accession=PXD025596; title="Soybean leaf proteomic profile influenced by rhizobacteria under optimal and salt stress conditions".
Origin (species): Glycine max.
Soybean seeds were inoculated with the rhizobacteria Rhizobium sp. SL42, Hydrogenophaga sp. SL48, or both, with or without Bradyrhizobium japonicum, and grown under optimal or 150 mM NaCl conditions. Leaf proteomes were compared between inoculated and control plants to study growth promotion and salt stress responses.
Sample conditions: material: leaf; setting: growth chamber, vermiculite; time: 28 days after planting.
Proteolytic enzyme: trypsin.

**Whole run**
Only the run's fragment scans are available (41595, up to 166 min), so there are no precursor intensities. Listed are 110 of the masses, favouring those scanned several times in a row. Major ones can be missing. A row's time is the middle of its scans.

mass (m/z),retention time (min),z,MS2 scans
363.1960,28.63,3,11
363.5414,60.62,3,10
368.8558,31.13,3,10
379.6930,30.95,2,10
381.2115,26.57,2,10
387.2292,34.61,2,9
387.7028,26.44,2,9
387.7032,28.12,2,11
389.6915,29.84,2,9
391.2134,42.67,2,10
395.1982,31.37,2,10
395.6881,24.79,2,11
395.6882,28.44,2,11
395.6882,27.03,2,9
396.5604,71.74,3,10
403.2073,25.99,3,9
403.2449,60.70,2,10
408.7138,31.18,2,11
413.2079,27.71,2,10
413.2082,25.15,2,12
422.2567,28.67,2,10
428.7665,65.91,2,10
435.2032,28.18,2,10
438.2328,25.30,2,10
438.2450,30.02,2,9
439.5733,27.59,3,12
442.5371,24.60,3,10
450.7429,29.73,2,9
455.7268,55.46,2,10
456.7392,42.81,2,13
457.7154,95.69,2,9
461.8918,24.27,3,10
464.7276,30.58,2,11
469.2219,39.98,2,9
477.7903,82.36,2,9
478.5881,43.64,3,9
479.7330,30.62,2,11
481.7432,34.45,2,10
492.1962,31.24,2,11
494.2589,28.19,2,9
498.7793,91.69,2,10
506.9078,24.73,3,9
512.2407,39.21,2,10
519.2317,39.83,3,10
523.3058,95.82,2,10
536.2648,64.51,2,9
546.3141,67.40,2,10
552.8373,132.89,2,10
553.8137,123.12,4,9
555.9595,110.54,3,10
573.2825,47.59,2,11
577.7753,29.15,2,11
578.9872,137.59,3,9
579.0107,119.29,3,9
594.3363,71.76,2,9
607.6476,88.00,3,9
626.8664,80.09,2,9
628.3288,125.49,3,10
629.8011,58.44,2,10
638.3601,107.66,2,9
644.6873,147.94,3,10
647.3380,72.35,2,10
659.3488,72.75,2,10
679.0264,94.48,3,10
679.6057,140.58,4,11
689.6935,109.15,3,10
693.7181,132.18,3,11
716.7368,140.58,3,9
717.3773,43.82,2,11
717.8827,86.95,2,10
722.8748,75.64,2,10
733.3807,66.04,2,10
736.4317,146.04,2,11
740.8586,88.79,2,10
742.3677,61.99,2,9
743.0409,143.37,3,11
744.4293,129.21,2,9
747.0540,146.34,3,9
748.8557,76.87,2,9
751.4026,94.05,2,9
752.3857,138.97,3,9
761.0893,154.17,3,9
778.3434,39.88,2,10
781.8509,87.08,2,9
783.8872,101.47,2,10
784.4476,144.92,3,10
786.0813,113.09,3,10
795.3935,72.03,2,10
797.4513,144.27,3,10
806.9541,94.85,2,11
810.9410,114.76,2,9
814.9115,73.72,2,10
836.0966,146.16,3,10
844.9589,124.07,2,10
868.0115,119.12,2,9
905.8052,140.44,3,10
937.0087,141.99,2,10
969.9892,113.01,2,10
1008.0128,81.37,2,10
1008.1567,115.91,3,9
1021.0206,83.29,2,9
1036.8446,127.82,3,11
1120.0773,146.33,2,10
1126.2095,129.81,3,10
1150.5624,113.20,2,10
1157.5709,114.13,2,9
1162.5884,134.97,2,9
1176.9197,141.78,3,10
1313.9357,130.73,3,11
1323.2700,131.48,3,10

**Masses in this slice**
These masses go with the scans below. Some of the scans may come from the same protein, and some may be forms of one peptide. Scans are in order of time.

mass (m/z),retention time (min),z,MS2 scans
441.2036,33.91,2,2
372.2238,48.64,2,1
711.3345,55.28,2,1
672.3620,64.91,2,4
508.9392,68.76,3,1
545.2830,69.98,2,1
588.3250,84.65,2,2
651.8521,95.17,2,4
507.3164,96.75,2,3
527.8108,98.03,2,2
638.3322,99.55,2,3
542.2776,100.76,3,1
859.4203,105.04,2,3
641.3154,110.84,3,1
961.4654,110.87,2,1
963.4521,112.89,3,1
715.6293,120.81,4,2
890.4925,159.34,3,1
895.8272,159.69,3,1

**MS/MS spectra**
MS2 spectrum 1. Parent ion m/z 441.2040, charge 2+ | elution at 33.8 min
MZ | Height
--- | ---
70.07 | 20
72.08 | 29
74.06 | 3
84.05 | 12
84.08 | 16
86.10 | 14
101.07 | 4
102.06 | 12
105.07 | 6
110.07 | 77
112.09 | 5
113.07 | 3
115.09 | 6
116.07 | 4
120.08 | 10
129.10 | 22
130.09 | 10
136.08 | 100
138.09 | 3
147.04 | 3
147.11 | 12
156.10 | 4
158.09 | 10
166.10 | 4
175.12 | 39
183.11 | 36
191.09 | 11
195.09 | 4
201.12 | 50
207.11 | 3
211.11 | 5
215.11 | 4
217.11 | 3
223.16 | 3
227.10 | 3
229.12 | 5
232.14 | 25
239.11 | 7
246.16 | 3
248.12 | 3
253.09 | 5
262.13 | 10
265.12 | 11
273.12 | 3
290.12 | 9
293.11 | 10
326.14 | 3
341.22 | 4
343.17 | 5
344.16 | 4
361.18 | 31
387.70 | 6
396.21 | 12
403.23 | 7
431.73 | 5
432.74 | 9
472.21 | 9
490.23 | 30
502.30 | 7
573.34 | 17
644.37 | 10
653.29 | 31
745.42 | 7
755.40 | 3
Identified fragments: y1 = 175.12; y2 = 232.14; y3 = 361.18; y4 = 490.23; y5 = 653.29; b2 = 229.12; y1-NH3 = 158.09; y2-NH3 = 215.11; y3-H2O = 343.17; y3-NH3 = 344.16; y4-H2O = 472.21; b2-H2O = 211.11; a1 = 102.06; a2 = 201.12; YE-CO internal = 265.12; YE internal = 293.11; V immonium = 72.08; E-H2O immonium = 84.05; R-NH3 immonium = 112.09; Y immonium = 136.08
Top hit: EVYEEGR (98%)
Protein: Cyclase (LOC100781483, I1LEK6)

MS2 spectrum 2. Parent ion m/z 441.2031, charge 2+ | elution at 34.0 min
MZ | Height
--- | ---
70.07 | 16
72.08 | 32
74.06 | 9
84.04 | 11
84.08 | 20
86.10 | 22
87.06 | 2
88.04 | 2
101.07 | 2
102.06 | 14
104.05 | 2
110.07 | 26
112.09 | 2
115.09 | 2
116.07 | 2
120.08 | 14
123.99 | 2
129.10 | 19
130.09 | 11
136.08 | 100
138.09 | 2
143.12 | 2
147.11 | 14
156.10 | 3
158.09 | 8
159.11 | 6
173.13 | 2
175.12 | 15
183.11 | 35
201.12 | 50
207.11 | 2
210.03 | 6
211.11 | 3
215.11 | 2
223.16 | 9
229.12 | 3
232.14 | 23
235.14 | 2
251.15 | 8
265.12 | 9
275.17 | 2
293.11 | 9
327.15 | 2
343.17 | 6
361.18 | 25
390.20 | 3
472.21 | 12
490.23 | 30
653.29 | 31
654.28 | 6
The same precursor as scan 1 and at about the same time. Recurring here: that scan's b2, y1, y2, y3, y4 and y5.
Identified fragments: y1 = 175.12; y2 = 232.14; y3 = 361.18; y4 = 490.23; y5 = 653.29; y5^2 = 327.15; b2 = 229.12; y1-NH3 = 158.09; y2-NH3 = 215.11; y3-H2O = 343.17; y4-H2O = 472.21; b2-H2O = 211.11; a1 = 102.06; a2 = 201.12; YE-CO internal = 265.12; YE internal = 293.11; V immonium = 72.08; E-H2O immonium = 84.04; R-NH3 immonium = 112.09; Y immonium = 136.08
Top hit: EVYEEGR (99%)
Protein: Cyclase (LOC100781483, I1LEK6)

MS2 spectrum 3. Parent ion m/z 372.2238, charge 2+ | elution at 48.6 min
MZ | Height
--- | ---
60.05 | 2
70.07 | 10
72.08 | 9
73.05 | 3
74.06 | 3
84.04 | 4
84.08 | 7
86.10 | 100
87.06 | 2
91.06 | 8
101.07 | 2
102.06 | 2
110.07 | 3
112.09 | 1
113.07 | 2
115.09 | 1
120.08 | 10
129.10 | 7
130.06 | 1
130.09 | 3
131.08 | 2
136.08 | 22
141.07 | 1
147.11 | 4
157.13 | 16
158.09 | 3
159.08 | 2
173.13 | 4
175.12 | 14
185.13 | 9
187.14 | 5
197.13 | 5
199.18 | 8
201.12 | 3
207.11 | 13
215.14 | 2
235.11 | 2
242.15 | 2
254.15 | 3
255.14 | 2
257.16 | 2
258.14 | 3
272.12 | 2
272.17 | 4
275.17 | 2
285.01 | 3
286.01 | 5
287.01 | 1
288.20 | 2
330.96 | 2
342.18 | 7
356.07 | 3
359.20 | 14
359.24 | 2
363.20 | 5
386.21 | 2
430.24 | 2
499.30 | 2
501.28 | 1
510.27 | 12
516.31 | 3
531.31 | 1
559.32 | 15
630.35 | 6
Identified fragments: y1 = 175.12; y2 = 272.17; y3 = 359.20; y5 = 559.32; y6 = 630.35; b2 = 185.13; y1-NH3 = 158.09; y2-NH3 = 255.14; y3-NH3 = 342.18; b3-H2O = 254.15; a2 = 157.13; AS-CO internal = 131.08; AS-H2O internal = 141.07; AS internal = 159.08; SL-CO internal = 173.13; SL internal = 201.12; S immonium = 60.05; P immonium = 70.07; L/I immonium = 86.10; R-NH3 immonium = 112.09
Top hit: LASLSPR (70%)
Protein: Disease resistance RPP13-like protein 1 (LOC100803330, I1LWD2), if the peptide is right

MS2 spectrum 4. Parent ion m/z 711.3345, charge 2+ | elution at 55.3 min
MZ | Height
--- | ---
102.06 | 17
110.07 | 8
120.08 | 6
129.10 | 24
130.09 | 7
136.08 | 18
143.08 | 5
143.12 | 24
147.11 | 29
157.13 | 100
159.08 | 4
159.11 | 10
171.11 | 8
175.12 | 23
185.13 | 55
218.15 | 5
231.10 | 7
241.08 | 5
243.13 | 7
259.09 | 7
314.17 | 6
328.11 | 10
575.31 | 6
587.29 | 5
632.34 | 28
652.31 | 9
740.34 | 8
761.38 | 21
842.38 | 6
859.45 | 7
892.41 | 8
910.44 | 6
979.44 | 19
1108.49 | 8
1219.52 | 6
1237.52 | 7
Identified fragments: y1 = 147.11; y6 = 575.31; y7 = 632.34; y8 = 761.38; y9 = 892.41; y10 = 979.44; y11 = 1108.49; y12 = 1237.52; b2 = 185.13; b3 = 314.17; y1-H2O = 129.10; y1-NH3 = 130.09; y12-H2O = 1219.52; a2 = 157.13; EE-CO internal = 231.10; EE-H2O internal = 241.08; IE internal = 243.13; EE internal = 259.09; E immonium = 102.06
Top hit: AIEESMEGSGANVK (99%)
Protein: J domain-containing protein (LOC100776439, I1MHK8)

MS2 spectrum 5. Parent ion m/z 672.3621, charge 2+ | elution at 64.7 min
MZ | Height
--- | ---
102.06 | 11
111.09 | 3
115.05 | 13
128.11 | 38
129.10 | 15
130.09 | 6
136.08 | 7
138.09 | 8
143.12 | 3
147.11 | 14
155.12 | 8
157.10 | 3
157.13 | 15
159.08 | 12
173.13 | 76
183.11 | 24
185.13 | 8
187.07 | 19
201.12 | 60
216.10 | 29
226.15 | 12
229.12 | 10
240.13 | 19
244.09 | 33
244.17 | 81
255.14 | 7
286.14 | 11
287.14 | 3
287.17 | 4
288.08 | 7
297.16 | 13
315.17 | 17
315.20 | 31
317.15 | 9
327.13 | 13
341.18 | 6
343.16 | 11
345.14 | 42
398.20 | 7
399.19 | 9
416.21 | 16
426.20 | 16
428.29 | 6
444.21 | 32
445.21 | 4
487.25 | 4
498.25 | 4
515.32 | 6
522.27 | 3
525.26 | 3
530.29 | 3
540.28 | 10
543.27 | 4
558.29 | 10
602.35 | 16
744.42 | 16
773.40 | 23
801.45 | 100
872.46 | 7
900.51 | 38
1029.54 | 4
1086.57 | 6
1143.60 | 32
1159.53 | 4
Identified fragments: y1 = 147.11; y2 = 244.17; y3 = 315.20; y4 = 428.29; y5 = 515.32; y6 = 602.35; y8 = 744.42; y9 = 801.45; y10 = 900.51; y12 = 1086.57; y13 = 1143.60; b2 = 201.12; b4 = 315.17; b5 = 444.21; b6 = 543.27; y1-H2O = 129.10; y1-NH3 = 130.09; y2-H2O = 226.15; b2-H2O = 183.11; b3-H2O = 240.13; b4-H2O = 297.16; b5-H2O = 426.20; b6-H2O = 525.26; a2 = 173.13; a4 = 287.17; a5 = 416.21; GG internal = 115.05; VG internal = 157.10; LA-CO internal = 157.13; TG internal = 159.08; LA internal = 185.13; GE internal = 187.07; TGG internal = 216.10; EV internal = 229.12; GGE internal = 244.09; GEV internal = 286.14; GAAS internal = 287.14; AASS internal = 317.15; GGEV internal = 343.16; TGGE internal = 345.14; E immonium = 102.06
Top hit: VTGGEVGAASSLAPK (99%)
Protein: 60S ribosomal protein L12 (LOC100792317, I1L8V8)

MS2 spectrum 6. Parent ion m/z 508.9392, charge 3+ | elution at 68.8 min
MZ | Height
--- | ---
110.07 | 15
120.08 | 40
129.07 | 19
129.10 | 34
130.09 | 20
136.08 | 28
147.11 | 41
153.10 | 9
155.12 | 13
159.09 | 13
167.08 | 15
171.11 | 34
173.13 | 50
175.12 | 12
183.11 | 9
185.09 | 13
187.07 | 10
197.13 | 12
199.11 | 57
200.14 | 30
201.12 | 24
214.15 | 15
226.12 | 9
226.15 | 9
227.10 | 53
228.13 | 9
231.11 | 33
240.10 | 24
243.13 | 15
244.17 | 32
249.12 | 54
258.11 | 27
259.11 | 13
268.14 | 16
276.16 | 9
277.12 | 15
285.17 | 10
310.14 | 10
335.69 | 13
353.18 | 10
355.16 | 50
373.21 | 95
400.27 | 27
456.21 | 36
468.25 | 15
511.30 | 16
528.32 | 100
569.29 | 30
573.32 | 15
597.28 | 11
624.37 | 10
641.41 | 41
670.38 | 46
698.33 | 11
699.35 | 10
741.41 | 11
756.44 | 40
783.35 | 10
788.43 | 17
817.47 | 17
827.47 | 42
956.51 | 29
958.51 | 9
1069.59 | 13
Identified fragments: y1 = 147.11; y2 = 244.17; y3 = 400.27; y4 = 528.32; y5 = 641.41; y6 = 756.44; y7 = 827.47; y8 = 956.51; y9 = 1069.59; b2 = 199.11; b4 = 456.21; b5 = 569.29; b6 = 698.33; y1-H2O = 129.10; y1-NH3 = 130.09; y2-H2O = 226.15; y4-NH3 = 511.30; b3-H2O = 310.14; a2 = 171.11; PEQ internal = 355.16; PEQI internal = 468.25; PEQIE internal = 597.28
Top hit: TPEQIEADIQRPK (99%)
Protein: ATP-dependent Clp protease proteolytic subunit (LOC100780029, I1MV74)
Probable co-eluting peptide: EFAPSIPEK (2+), giving y2 = 276.16; b2 = 277.12; y3 = 373.21; y5 = 573.32; y6 = 670.38; y7 = 741.41

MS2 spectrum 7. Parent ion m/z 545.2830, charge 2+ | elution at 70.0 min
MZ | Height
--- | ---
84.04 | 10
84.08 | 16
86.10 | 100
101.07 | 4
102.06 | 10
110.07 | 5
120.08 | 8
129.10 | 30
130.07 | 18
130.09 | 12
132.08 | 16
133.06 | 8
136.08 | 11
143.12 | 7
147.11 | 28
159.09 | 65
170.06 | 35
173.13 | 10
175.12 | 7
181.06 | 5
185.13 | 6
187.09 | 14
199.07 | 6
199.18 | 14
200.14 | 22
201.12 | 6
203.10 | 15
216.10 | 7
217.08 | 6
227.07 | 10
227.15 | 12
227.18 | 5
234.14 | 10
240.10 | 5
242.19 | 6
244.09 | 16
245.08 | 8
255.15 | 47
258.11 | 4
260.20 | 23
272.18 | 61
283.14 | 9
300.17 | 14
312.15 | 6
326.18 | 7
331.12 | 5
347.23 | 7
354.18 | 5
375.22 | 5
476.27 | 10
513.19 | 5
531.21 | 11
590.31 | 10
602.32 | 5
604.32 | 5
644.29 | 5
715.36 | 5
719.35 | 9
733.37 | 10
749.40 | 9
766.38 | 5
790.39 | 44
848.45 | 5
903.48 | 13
Identified fragments: y1 = 147.11; y2 = 260.20; y3 = 375.22; y4 = 476.27; y5 = 590.31; y6 = 719.35; y7 = 790.39; y8 = 903.48; b2 = 300.17; y1-H2O = 129.10; y1-NH3 = 130.09; y2-H2O = 242.19; a2 = 272.18; LA internal = 185.13; TD-H2O internal = 199.07; NT internal = 216.10; TD internal = 217.08; EN internal = 244.09; NTD internal = 331.12; E-H2O immonium = 84.04; K-NH3 immonium = 84.08; L/I immonium = 86.10; E immonium = 102.06; W immonium = 159.09
Top hit: WLAENTDIK (99%)
Protein: Cyclase (LOC100781483, I1LEK6)

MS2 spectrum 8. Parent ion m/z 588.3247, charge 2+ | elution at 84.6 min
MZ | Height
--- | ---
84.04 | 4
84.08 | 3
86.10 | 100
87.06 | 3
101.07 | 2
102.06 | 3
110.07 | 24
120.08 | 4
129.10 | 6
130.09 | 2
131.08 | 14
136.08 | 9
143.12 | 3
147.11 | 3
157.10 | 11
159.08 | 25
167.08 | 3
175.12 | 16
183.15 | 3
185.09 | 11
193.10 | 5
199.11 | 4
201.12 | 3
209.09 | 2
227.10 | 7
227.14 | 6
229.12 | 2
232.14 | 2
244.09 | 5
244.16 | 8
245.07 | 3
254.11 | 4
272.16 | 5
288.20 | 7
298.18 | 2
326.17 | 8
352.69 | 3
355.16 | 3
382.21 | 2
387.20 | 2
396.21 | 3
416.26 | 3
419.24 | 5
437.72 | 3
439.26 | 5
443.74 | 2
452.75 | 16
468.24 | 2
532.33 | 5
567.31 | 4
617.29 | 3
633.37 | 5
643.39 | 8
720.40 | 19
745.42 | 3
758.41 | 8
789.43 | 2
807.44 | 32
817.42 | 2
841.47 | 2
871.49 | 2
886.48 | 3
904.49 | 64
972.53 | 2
Identified fragments: y1 = 175.12; y2 = 288.20; y3 = 419.24; y4 = 532.33; y5 = 633.37; y6 = 720.40; y7 = 807.44; y8 = 904.49; y8^2 = 452.75; b2 = 159.08; b3 = 272.16; y7-H2O = 789.43; y8-H2O = 886.48; y8-H2O^2 = 443.74; a2 = 131.08; a3 = 244.16; PS-CO internal = 157.10; PS-H2O internal = 167.08; PS internal = 185.09; LPS internal = 298.18; PSSTIM internal = 617.29; L/I immonium = 86.10
Top hit: SALPSSTIMIR (99%)
Protein: ATP-dependent Clp protease proteolytic subunit (LOC100780029, I1MV74)

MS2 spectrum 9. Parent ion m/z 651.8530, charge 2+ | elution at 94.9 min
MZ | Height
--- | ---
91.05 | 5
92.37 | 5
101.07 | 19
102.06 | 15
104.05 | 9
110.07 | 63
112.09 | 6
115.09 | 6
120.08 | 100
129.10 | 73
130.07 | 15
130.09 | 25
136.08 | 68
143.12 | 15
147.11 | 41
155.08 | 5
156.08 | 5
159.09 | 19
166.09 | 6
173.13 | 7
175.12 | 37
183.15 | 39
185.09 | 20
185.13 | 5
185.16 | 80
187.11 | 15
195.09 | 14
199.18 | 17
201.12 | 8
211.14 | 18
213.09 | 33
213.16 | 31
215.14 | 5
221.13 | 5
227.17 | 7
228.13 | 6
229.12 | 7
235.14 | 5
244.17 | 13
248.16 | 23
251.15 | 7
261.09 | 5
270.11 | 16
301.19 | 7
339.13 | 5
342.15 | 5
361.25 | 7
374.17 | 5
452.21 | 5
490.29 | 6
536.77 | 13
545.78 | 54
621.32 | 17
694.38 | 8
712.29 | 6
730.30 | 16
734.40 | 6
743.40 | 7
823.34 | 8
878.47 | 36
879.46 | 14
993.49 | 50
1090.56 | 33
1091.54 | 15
Identified fragments: y1 = 147.11; y2 = 248.16; y3 = 361.25; y4 = 490.29; y5 = 621.32; y6 = 734.40; y8 = 878.47; y9 = 993.49; y10^2 = 545.78; b2 = 213.16; y1-H2O = 129.10; y1-NH3 = 130.09; y10-H2O^2 = 536.77; a2 = 185.16; PDG internal = 270.11; E immonium = 102.06; M immonium = 104.05
Top hit: VLPDGSLMEITK (99%)
Protein: a variant or close relative of Enoyl-[acyl-carrier-protein] reductase [NADH], chloroplastic (LOC100779679, A0A0R0FB78)

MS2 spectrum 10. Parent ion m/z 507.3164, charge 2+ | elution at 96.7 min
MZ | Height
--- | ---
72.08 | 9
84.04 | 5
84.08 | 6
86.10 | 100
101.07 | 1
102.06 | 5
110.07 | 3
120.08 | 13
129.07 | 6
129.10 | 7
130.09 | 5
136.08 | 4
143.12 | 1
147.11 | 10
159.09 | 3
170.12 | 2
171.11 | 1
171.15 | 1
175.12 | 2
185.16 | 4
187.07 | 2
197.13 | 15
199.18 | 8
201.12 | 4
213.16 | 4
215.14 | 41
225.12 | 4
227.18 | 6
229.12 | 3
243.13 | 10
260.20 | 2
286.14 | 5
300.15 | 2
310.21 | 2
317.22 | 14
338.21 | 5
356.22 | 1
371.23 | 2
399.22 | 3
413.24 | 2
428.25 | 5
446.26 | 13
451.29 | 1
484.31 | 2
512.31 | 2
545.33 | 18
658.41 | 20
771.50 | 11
Identified fragments: y1 = 147.11; y2 = 260.20; y3 = 317.22; y4 = 446.26; y5 = 545.33; y6 = 658.41; y7 = 771.50; b2 = 243.13; b3 = 356.22; y1-H2O = 129.10; y1-NH3 = 130.09; y4-H2O = 428.25; b2-H2O = 225.12; b3-H2O = 338.21; b4-H2O = 451.29; a1 = 102.06; a2 = 215.14; GL-CO internal = 143.12; GL internal = 171.11; LV-CO internal = 185.16; EG internal = 187.07; II-CO internal = 199.18; VE-CO internal = 201.12; LV internal = 213.16; II internal = 227.18; VE internal = 229.12; VEG internal = 286.14; EGL internal = 300.15; LVEG internal = 399.22; V immonium = 72.08; E-H2O immonium = 84.04; K-NH3 immonium = 84.08; L/I immonium = 86.10
Top hit: EIILVEGLK (99%)
Protein: Cyclase (LOC100781483, I1LEK6)

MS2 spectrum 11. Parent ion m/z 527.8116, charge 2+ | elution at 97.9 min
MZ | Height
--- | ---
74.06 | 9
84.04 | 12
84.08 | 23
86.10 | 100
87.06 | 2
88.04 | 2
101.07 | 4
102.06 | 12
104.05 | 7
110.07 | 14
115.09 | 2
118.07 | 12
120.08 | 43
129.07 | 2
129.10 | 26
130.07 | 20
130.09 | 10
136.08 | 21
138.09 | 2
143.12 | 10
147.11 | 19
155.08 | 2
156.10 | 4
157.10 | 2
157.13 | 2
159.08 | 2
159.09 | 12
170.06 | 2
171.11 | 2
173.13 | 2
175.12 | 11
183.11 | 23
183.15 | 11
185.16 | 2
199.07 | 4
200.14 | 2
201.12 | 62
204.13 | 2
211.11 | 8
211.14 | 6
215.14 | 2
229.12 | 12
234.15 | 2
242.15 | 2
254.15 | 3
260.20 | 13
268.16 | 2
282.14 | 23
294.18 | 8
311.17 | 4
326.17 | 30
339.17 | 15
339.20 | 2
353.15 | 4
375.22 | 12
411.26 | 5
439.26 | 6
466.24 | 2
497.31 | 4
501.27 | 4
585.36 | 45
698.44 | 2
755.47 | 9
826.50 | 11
Identified fragments: y1 = 147.11; y2 = 260.20; y3 = 375.22; y5 = 585.36; y6 = 698.44; y7 = 755.47; y8 = 826.50; b2 = 229.12; y1-H2O = 129.10; y1-NH3 = 130.09; b2-H2O = 211.11; b3-H2O = 282.14; b4-H2O = 339.17; a1 = 102.06; a2 = 201.12; AG-CO internal = 101.07; AG internal = 129.07; VA-CO internal = 143.12; VA internal = 171.11; LP-CO internal = 183.15; LP internal = 211.14; AGL internal = 242.15; GLP internal = 268.16; PID internal = 326.17; AGLP internal = 339.20; LPID internal = 439.26; E-H2O immonium = 84.04; K-NH3 immonium = 84.08; L/I immonium = 86.10; D immonium = 88.04
Top hit: EVAGLPIDLK (99%)
Protein: Enoyl-[acyl-carrier-protein] reductase [NADH], chloroplastic (LOC100779679, A0A0R0FB78)

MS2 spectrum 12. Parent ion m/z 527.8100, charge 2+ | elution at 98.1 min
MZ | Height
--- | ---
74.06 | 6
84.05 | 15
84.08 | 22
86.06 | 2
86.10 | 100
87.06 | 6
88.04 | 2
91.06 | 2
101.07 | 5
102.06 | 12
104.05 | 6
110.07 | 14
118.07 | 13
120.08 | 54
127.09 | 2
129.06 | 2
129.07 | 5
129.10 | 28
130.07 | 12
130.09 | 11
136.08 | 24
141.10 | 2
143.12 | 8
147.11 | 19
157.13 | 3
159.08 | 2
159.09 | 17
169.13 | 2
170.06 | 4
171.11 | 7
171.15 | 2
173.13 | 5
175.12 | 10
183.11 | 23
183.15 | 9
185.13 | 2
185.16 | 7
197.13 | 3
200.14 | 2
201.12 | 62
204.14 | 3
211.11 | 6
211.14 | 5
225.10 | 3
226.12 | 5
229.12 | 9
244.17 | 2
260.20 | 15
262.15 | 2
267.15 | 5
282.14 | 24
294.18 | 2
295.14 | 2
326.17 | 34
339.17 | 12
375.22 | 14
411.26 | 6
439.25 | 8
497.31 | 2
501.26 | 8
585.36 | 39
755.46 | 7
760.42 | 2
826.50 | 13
Same precursor as scan 11 and at about the same time. The peaks in common include that scan's b2, y1, y2, y3, y5 and y8.
Identified fragments: y1 = 147.11; y2 = 260.20; y3 = 375.22; y5 = 585.36; y8 = 826.50; b2 = 229.12; y1-H2O = 129.10; y1-NH3 = 130.09; b2-H2O = 211.11; b3-H2O = 282.14; b4-H2O = 339.17; a1 = 102.06; a2 = 201.12; AG-CO internal = 101.07; AG internal = 129.07; VA-CO internal = 143.12; VA internal = 171.11; LP-CO internal = 183.15; LP internal = 211.14; PID internal = 326.17; LPID internal = 439.25; E-H2O immonium = 84.05; K-NH3 immonium = 84.08; L/I immonium = 86.10; D immonium = 88.04
Top hit: EVAGLPIDLK (99%)
Protein: Enoyl-[acyl-carrier-protein] reductase [NADH], chloroplastic (LOC100779679, A0A0R0FB78)

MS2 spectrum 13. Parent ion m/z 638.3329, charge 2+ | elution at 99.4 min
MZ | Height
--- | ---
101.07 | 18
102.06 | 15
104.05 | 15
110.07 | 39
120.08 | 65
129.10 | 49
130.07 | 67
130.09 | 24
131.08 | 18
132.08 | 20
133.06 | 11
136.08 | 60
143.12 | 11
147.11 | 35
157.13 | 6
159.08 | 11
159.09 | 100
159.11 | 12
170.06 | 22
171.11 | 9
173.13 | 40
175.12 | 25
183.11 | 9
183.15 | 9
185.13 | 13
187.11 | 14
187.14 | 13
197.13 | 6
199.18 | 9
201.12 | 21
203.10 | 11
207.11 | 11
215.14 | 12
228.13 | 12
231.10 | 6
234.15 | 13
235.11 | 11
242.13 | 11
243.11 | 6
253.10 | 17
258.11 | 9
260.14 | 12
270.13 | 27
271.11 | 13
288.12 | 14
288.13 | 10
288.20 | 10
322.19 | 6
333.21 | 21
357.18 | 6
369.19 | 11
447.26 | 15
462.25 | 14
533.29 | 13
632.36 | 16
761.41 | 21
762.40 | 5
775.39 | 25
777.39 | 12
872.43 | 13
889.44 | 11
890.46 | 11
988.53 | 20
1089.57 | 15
Identified fragments: y1 = 147.11; y3 = 333.21; y4 = 462.25; y5 = 533.29; y6 = 632.36; y7 = 761.41; y9 = 988.53; y10 = 1089.57; b2 = 288.13; y1-H2O = 129.10; y1-NH3 = 130.09; y8-NH3 = 872.43; b2-H2O = 270.13; b3-H2O = 369.19; a2 = 260.14; AES internal = 288.12; VQE internal = 357.18; Q immonium = 101.07; E immonium = 102.06; W immonium = 159.09
Top hit: WTVQEVAESVK (99%)
Protein: Enoyl-[acyl-carrier-protein] reductase [NADH], chloroplastic (LOC100779679, A0A0R0FB78)

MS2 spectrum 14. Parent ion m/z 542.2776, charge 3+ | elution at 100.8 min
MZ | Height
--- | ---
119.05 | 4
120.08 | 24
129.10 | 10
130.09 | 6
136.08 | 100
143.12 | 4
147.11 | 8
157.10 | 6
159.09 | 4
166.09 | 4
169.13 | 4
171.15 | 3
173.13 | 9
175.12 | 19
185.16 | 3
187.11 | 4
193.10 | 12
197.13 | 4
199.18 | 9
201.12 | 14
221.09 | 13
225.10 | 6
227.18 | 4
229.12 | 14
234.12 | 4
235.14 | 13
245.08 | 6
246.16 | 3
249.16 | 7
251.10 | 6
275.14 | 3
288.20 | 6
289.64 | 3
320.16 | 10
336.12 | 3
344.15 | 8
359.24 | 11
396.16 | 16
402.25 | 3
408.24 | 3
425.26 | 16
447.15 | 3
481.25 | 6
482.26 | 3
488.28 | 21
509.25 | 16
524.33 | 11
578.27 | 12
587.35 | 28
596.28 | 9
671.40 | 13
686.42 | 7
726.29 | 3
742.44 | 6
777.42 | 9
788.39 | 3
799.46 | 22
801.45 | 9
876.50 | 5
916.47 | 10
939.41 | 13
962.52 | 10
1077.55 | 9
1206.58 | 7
Identified fragments: y1 = 175.12; y2 = 246.16; y3 = 359.24; y4 = 488.28; y5 = 587.35; y6 = 686.42; y7 = 801.45; y8 = 916.47; b2 = 225.10; b4 = 396.16; b5 = 509.25; b6 = 596.28; b9 = 939.41; b6-H2O = 578.27; b6-H2O^2 = 289.64; a5 = 481.25; LDD internal = 344.15
Top hit: HSGNISLDDVVEIAR (90%)
Protein: 60S ribosomal protein L12 (LOC100792317, I1L8V8)

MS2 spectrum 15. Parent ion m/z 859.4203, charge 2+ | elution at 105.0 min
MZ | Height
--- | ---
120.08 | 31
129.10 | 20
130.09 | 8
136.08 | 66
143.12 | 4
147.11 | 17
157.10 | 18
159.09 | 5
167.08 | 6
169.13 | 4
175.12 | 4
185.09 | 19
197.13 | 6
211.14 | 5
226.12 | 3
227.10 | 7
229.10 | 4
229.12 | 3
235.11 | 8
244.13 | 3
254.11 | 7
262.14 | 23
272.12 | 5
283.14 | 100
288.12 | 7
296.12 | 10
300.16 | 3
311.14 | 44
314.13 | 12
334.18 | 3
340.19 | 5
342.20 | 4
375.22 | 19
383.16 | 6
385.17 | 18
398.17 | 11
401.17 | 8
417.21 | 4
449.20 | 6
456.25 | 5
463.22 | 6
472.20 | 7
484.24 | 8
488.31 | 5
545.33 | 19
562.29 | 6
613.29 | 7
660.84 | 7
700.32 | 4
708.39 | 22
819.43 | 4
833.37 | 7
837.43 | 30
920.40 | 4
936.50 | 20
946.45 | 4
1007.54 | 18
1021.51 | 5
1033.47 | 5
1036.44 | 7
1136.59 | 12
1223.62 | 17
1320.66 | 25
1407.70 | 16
Identified fragments: y1 = 147.11; y2 = 262.14; y3 = 375.22; y4 = 488.31; y5 = 545.33; y6 = 708.39; y7 = 837.43; y8 = 936.50; y9 = 1007.54; y10 = 1136.59; y11 = 1223.62; y12 = 1320.66; y12^2 = 660.84; y13 = 1407.70; b2 = 311.14; b3 = 398.17; y1-H2O = 129.10; y1-NH3 = 130.09; y2-H2O = 244.13; y7-H2O = 819.43; a2 = 283.14; SP-CO internal = 157.10; SP-H2O internal = 167.08; SP internal = 185.09; VE internal = 229.12; FS internal = 235.11; SPS-H2O internal = 254.11; SPS internal = 272.12; SEA internal = 288.12; PSE-H2O internal = 296.12; EAV internal = 300.16; PSE internal = 314.13; YGI internal = 334.18; IID internal = 342.20; PSEA internal = 385.17; SPSE internal = 401.17; VEYG internal = 449.20; AVEY internal = 463.22; PSEAV internal = 484.24; PSEAVE internal = 613.29; F immonium = 120.08; Y immonium = 136.08
Top hit: YFSPSEAVEYGIIDK (99%)
Protein: ATP-dependent Clp protease proteolytic subunit (LOC100780029, I1MV74)

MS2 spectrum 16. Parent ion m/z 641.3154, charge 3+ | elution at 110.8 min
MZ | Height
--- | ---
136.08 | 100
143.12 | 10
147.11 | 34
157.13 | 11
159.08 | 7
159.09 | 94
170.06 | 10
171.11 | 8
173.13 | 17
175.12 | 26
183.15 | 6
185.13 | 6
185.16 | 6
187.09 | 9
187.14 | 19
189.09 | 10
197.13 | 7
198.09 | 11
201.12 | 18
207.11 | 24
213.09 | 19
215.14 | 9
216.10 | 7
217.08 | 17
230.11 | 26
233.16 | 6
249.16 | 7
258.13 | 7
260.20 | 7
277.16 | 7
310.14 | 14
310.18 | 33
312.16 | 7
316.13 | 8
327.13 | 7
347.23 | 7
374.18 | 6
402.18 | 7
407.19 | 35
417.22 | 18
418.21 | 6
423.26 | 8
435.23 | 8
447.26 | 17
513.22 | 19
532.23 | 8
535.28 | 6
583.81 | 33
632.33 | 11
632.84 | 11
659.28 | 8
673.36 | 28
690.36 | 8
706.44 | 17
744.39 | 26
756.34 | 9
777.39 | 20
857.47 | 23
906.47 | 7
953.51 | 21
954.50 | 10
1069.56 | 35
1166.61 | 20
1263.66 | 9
Identified fragments: y1 = 147.11; y2 = 310.18; y3 = 423.26; y5 = 673.36; y6 = 744.39; y7 = 857.47; y9 = 1069.56; y9^2 = 535.28; y10 = 1166.61; y10^2 = 583.81; y11 = 1263.66; y11^2 = 632.33; b3 = 216.10; b4 = 402.18; b6 = 659.28; b7 = 756.34; y8-H2O = 954.50; b3-H2O = 198.09; b5-H2O = 513.22; a4 = 374.18; LA-CO internal = 157.13; SA internal = 159.08; LA internal = 185.13; PD internal = 213.09; YL-CO internal = 249.16; AW internal = 258.13; YL internal = 277.16; PPD internal = 310.14; WE internal = 316.13; PPPD internal = 407.19; LASY internal = 435.23; Y immonium = 136.08; W immonium = 159.09
Top hit: GSAWEQPPPDLASYLYK (99%)
Protein: ATP-dependent Clp protease proteolytic subunit (LOC100780029, I1MV74)

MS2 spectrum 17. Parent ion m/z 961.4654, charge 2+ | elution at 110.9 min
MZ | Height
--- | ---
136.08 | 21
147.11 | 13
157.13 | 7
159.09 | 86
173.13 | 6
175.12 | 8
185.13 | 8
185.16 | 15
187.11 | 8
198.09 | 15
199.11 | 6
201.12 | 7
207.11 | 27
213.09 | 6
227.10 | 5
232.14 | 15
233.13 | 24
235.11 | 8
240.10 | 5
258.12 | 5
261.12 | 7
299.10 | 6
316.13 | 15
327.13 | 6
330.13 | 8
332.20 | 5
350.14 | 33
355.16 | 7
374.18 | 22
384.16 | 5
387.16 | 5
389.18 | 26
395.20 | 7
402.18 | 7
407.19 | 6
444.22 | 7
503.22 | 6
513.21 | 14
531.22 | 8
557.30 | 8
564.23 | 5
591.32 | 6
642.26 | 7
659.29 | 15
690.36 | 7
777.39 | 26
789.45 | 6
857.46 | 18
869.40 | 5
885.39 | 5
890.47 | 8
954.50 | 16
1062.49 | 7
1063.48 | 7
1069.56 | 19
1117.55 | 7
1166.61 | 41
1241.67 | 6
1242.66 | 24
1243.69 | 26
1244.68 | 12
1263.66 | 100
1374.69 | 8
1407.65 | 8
Same neutral mass as scan 16, in a different charge state and at about the same time. Recurring here: scan 16's b4, b6, y1, y7, y9, y10 and y11.
Identified fragments: y1 = 147.11; y7 = 857.46; y9 = 1069.56; y10 = 1166.61; y11 = 1263.66; b4 = 402.18; b5 = 531.22; b6 = 659.29; y8-H2O = 954.50; y12-NH3 = 1374.69; b3-H2O = 198.09; b4-H2O = 384.16; b5-H2O = 513.21; b6-NH3 = 642.26; a4 = 374.18; a5 = 503.22; LA-CO internal = 157.13; LA internal = 185.13; PD internal = 213.09; AW internal = 258.12; WE internal = 316.13; EQP internal = 355.16; AWE internal = 387.16; PPPD internal = 407.19; Y immonium = 136.08; W immonium = 159.09
Top hit: GSAWEQPPPDLASYLYK (90%)
Protein: ATP-dependent Clp protease proteolytic subunit (LOC100780029, I1MV74)

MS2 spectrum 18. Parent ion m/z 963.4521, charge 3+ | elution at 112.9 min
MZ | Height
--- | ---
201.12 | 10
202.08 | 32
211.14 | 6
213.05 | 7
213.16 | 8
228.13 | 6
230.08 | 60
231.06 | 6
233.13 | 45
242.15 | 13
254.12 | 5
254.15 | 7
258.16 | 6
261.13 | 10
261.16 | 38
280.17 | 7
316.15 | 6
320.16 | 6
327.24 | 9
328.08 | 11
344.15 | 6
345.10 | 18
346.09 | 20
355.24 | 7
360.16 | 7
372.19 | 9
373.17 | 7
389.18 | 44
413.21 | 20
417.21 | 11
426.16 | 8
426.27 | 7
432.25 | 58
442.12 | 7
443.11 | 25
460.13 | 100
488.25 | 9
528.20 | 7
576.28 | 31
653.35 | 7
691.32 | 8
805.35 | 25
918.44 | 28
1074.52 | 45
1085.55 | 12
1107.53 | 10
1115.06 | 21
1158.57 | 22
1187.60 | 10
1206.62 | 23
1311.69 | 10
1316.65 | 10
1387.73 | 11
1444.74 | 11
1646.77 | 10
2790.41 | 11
Identified fragments: y2 = 261.16; y4 = 576.28; y6 = 805.35; y7 = 918.44; y9 = 1074.52; y10 = 1187.60; y11 = 1316.65; y12 = 1444.74; y20^2 = 1115.06; y21^2 = 1158.57; b2 = 230.08; b3 = 345.10; b4 = 460.13; y3-H2O = 372.19; y3-NH3 = 373.17; b2-NH3 = 213.05; b3-NH3 = 328.08; b4-H2O = 442.12; b4-NH3 = 443.11; a2 = 202.08; IS internal = 201.12; VL internal = 213.16; LN internal = 228.13; DD internal = 231.06; DIS internal = 316.15; DDD internal = 346.09; DISP internal = 413.21
Top hit: NDDDISPSLDGLSDKEIGVLNDWENK (99%)
Protein: Cytochrome b5 heme-binding domain-containing protein (LOC100813061, I1JU53)

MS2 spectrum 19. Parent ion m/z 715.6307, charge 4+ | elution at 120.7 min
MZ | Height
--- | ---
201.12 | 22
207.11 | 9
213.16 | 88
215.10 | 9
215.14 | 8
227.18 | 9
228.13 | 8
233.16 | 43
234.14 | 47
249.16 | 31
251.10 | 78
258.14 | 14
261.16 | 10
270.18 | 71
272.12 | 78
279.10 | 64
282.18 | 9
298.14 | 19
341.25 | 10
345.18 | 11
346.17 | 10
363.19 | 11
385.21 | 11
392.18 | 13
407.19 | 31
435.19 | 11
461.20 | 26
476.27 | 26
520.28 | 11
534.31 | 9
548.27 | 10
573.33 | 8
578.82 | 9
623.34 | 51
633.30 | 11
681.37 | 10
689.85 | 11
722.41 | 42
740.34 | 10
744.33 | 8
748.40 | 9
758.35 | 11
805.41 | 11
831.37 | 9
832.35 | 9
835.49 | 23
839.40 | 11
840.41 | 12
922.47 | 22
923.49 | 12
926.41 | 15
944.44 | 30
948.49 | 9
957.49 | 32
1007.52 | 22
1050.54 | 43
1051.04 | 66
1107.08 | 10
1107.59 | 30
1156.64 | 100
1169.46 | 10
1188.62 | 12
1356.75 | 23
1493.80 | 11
Identified fragments: y2 = 234.14; y3 = 363.19; y4 = 476.27; y5 = 623.34; y6 = 722.41; y7 = 835.49; y10 = 1156.64; y10^2 = 578.82; y12 = 1356.75; y13 = 1493.80; y17^2 = 957.49; y19^2 = 1050.54; y20^2 = 1107.08; y21^2 = 1188.62; b2 = 213.16; b3 = 270.18; y3-H2O = 345.18; y17-H2O^2 = 948.49; LS internal = 201.12; VD internal = 215.10; FL-CO internal = 233.16; DY-CO internal = 251.10; SVA internal = 258.14; FL internal = 261.16; GVD internal = 272.12; DY internal = 279.10; SIPS internal = 385.21; DYL internal = 392.18; GVDY internal = 435.19; PSHLV internal = 534.31; PSHLVF internal = 681.37; y19^2 iso1 = 1051.04
Top hit: LVGVDYLSVAAYDHSIPSHLVFLESK (99%)
Protein: Cyclase (LOC100781483, I1LEK6)

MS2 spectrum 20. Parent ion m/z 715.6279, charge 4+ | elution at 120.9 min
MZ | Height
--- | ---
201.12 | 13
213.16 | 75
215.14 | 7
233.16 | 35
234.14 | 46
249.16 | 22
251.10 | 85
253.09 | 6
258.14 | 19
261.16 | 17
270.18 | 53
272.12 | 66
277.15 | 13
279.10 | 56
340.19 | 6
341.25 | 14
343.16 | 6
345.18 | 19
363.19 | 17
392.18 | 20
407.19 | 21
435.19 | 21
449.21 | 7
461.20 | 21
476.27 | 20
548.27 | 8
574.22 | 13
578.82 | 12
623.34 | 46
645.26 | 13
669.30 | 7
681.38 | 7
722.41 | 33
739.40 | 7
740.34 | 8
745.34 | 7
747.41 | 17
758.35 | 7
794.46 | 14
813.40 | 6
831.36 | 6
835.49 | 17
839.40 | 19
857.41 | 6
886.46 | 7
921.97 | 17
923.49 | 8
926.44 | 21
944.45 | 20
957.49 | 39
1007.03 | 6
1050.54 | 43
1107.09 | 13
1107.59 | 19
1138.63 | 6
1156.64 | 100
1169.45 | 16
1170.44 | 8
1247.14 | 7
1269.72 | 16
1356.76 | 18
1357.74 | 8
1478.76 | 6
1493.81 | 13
The same precursor as scan 19 and at about the same time. The peaks in common include that scan's y7, y10, y10^2, y12, y13, y17^2, y19^2 and y20^2.
Identified fragments: y2 = 234.14; y3 = 363.19; y4 = 476.27; y5 = 623.34; y6 = 722.41; y7 = 835.49; y10 = 1156.64; y10^2 = 578.82; y11 = 1269.72; y12 = 1356.76; y13 = 1493.81; y13^2 = 747.41; y15^2 = 886.46; y16^2 = 921.97; y17^2 = 957.49; y18^2 = 1007.03; y19^2 = 1050.54; y20^2 = 1107.09; b2 = 213.16; b3 = 270.18; y3-H2O = 345.18; y10-H2O = 1138.63; LS internal = 201.12; FL-CO internal = 233.16; YL-CO internal = 249.16; DY-CO internal = 251.10; DH internal = 253.09; SVA internal = 258.14; FL internal = 261.16; GVD internal = 272.12; YL internal = 277.15; DY internal = 279.10; DYL internal = 392.18; PSHLVF internal = 681.38; y20^2 iso1 = 1107.59
Top hit: LVGVDYLSVAAYDHSIPSHLVFLESK (99%)
Protein: Cyclase (LOC100781483, I1LEK6)

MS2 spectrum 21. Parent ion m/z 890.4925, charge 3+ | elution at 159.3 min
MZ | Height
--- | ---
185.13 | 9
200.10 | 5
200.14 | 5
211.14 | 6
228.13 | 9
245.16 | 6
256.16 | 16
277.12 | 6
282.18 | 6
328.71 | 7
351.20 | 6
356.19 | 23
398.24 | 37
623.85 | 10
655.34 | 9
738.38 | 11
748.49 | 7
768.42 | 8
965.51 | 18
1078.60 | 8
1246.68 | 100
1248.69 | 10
Identified fragments: y6 = 738.38; y8 = 965.51; y9 = 1078.60; y11 = 1246.68; y11^2 = 623.85; b2 = 185.13; b3 = 256.16; b5 = 398.24; b8 = 655.34; b9 = 768.42; AAG internal = 200.10; LN-CO internal = 200.14; LN internal = 228.13
Top hit: ALAAAGAEILVGTWVPALNIFESSLR (90%)
Protein: a variant or close relative of Enoyl-[acyl-carrier-protein] reductase [NADH], chloroplastic (LOC100779679, A0A0R0FB78)

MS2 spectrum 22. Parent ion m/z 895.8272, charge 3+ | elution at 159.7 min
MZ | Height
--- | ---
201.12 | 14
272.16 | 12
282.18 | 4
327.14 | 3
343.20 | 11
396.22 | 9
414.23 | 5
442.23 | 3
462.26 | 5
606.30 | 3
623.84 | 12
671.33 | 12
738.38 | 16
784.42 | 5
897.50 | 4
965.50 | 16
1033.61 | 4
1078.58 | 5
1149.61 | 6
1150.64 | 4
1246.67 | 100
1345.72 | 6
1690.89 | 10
Identified fragments: y4 = 462.26; y6 = 738.38; y8 = 965.50; y9 = 1078.58; y10 = 1149.61; y11 = 1246.67; y11^2 = 623.84; y12 = 1345.72; b2 = 201.12; b3 = 272.16; b4 = 343.20; b5 = 414.23; b8 = 671.33; b9 = 784.42; b10 = 897.50; b5-H2O = 396.22; PAL internal = 282.18
Top hit: SLAAAGAEILVGTWVPALNIFESSLR (99%)
Protein: Enoyl-[acyl-carrier-protein] reductase [NADH], chloroplastic (LOC100779679, A0A0R0FB78)

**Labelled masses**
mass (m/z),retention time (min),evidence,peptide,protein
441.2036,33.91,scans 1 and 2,EVYEEGR,Cyclase (I1LEK6)
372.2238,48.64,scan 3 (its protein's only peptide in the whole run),LASLSPR (uncertain),"Disease resistance RPP13-like protein 1 (I1LWD2), if the peptide is right (rests on one peptide)"
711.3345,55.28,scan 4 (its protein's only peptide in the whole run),AIEESMEGSGANVK,J domain-containing protein (I1MHK8) (rests on one peptide)
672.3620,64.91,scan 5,VTGGEVGAASSLAPK,60S ribosomal protein L12 (I1L8V8)
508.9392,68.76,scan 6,TPEQIEADIQRPK,ATP-dependent Clp protease proteolytic subunit (I1MV74)
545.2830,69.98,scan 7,WLAENTDIK,Cyclase (I1LEK6)
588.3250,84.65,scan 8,SALPSSTIMIR,ATP-dependent Clp protease proteolytic subunit (I1MV74)
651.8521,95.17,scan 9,VLPDGSLMEITK,"a variant or close relative of Enoyl-[acyl-carrier-protein] reductase [NADH], chloroplastic (A0A0R0FB78)"
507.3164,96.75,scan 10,EIILVEGLK,Cyclase (I1LEK6)
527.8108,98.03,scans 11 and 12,EVAGLPIDLK,"Enoyl-[acyl-carrier-protein] reductase [NADH], chloroplastic (A0A0R0FB78)"
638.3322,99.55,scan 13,WTVQEVAESVK,"Enoyl-[acyl-carrier-protein] reductase [NADH], chloroplastic (A0A0R0FB78)"
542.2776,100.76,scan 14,HSGNISLDDVVEIAR,60S ribosomal protein L12 (I1L8V8)
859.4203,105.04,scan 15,YFSPSEAVEYGIIDK,ATP-dependent Clp protease proteolytic subunit (I1MV74)
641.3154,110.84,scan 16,GSAWEQPPPDLASYLYK,ATP-dependent Clp protease proteolytic subunit (I1MV74)
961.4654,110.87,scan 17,GSAWEQPPPDLASYLYK,ATP-dependent Clp protease proteolytic subunit (I1MV74)
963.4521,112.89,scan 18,NDDDISPSLDGLSDKEIGVLNDWENK,Cytochrome b5 heme-binding domain-containing protein (I1JU53)
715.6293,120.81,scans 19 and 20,LVGVDYLSVAAYDHSIPSHLVFLESK,Cyclase (I1LEK6)
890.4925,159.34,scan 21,ALAAAGAEILVGTWVPALNIFESSLR,"a variant or close relative of Enoyl-[acyl-carrier-protein] reductase [NADH], chloroplastic (A0A0R0FB78)"
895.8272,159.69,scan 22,SLAAAGAEILVGTWVPALNIFESSLR,"Enoyl-[acyl-carrier-protein] reductase [NADH], chloroplastic (A0A0R0FB78)"

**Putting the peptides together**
- Scans 1, 2, 7, 10, 19 and 20: 4 peptides of Cyclase (LOC100781483, I1LEK6). These scans cover residues 73-79 and 220-263 of its 295 residues.
- Scans 5 and 14: 2 peptides of 60S ribosomal protein L12 (LOC100792317, I1L8V8). These scans cover residues 17-31 and 101-115 of its 166 residues.
- Scans 6, 8, 15, 16 and 17: 4 peptides of ATP-dependent Clp protease proteolytic subunit (LOC100780029, I1MV74). These scans cover residues 95-111, 206-216 and 254-281 of its 304 residues.
- Scans 9, 11, 12, 13, 21 and 22: 5 peptides of Enoyl-[acyl-carrier-protein] reductase [NADH], chloroplastic (LOC100779679, A0A0R0FB78) or of its close relatives.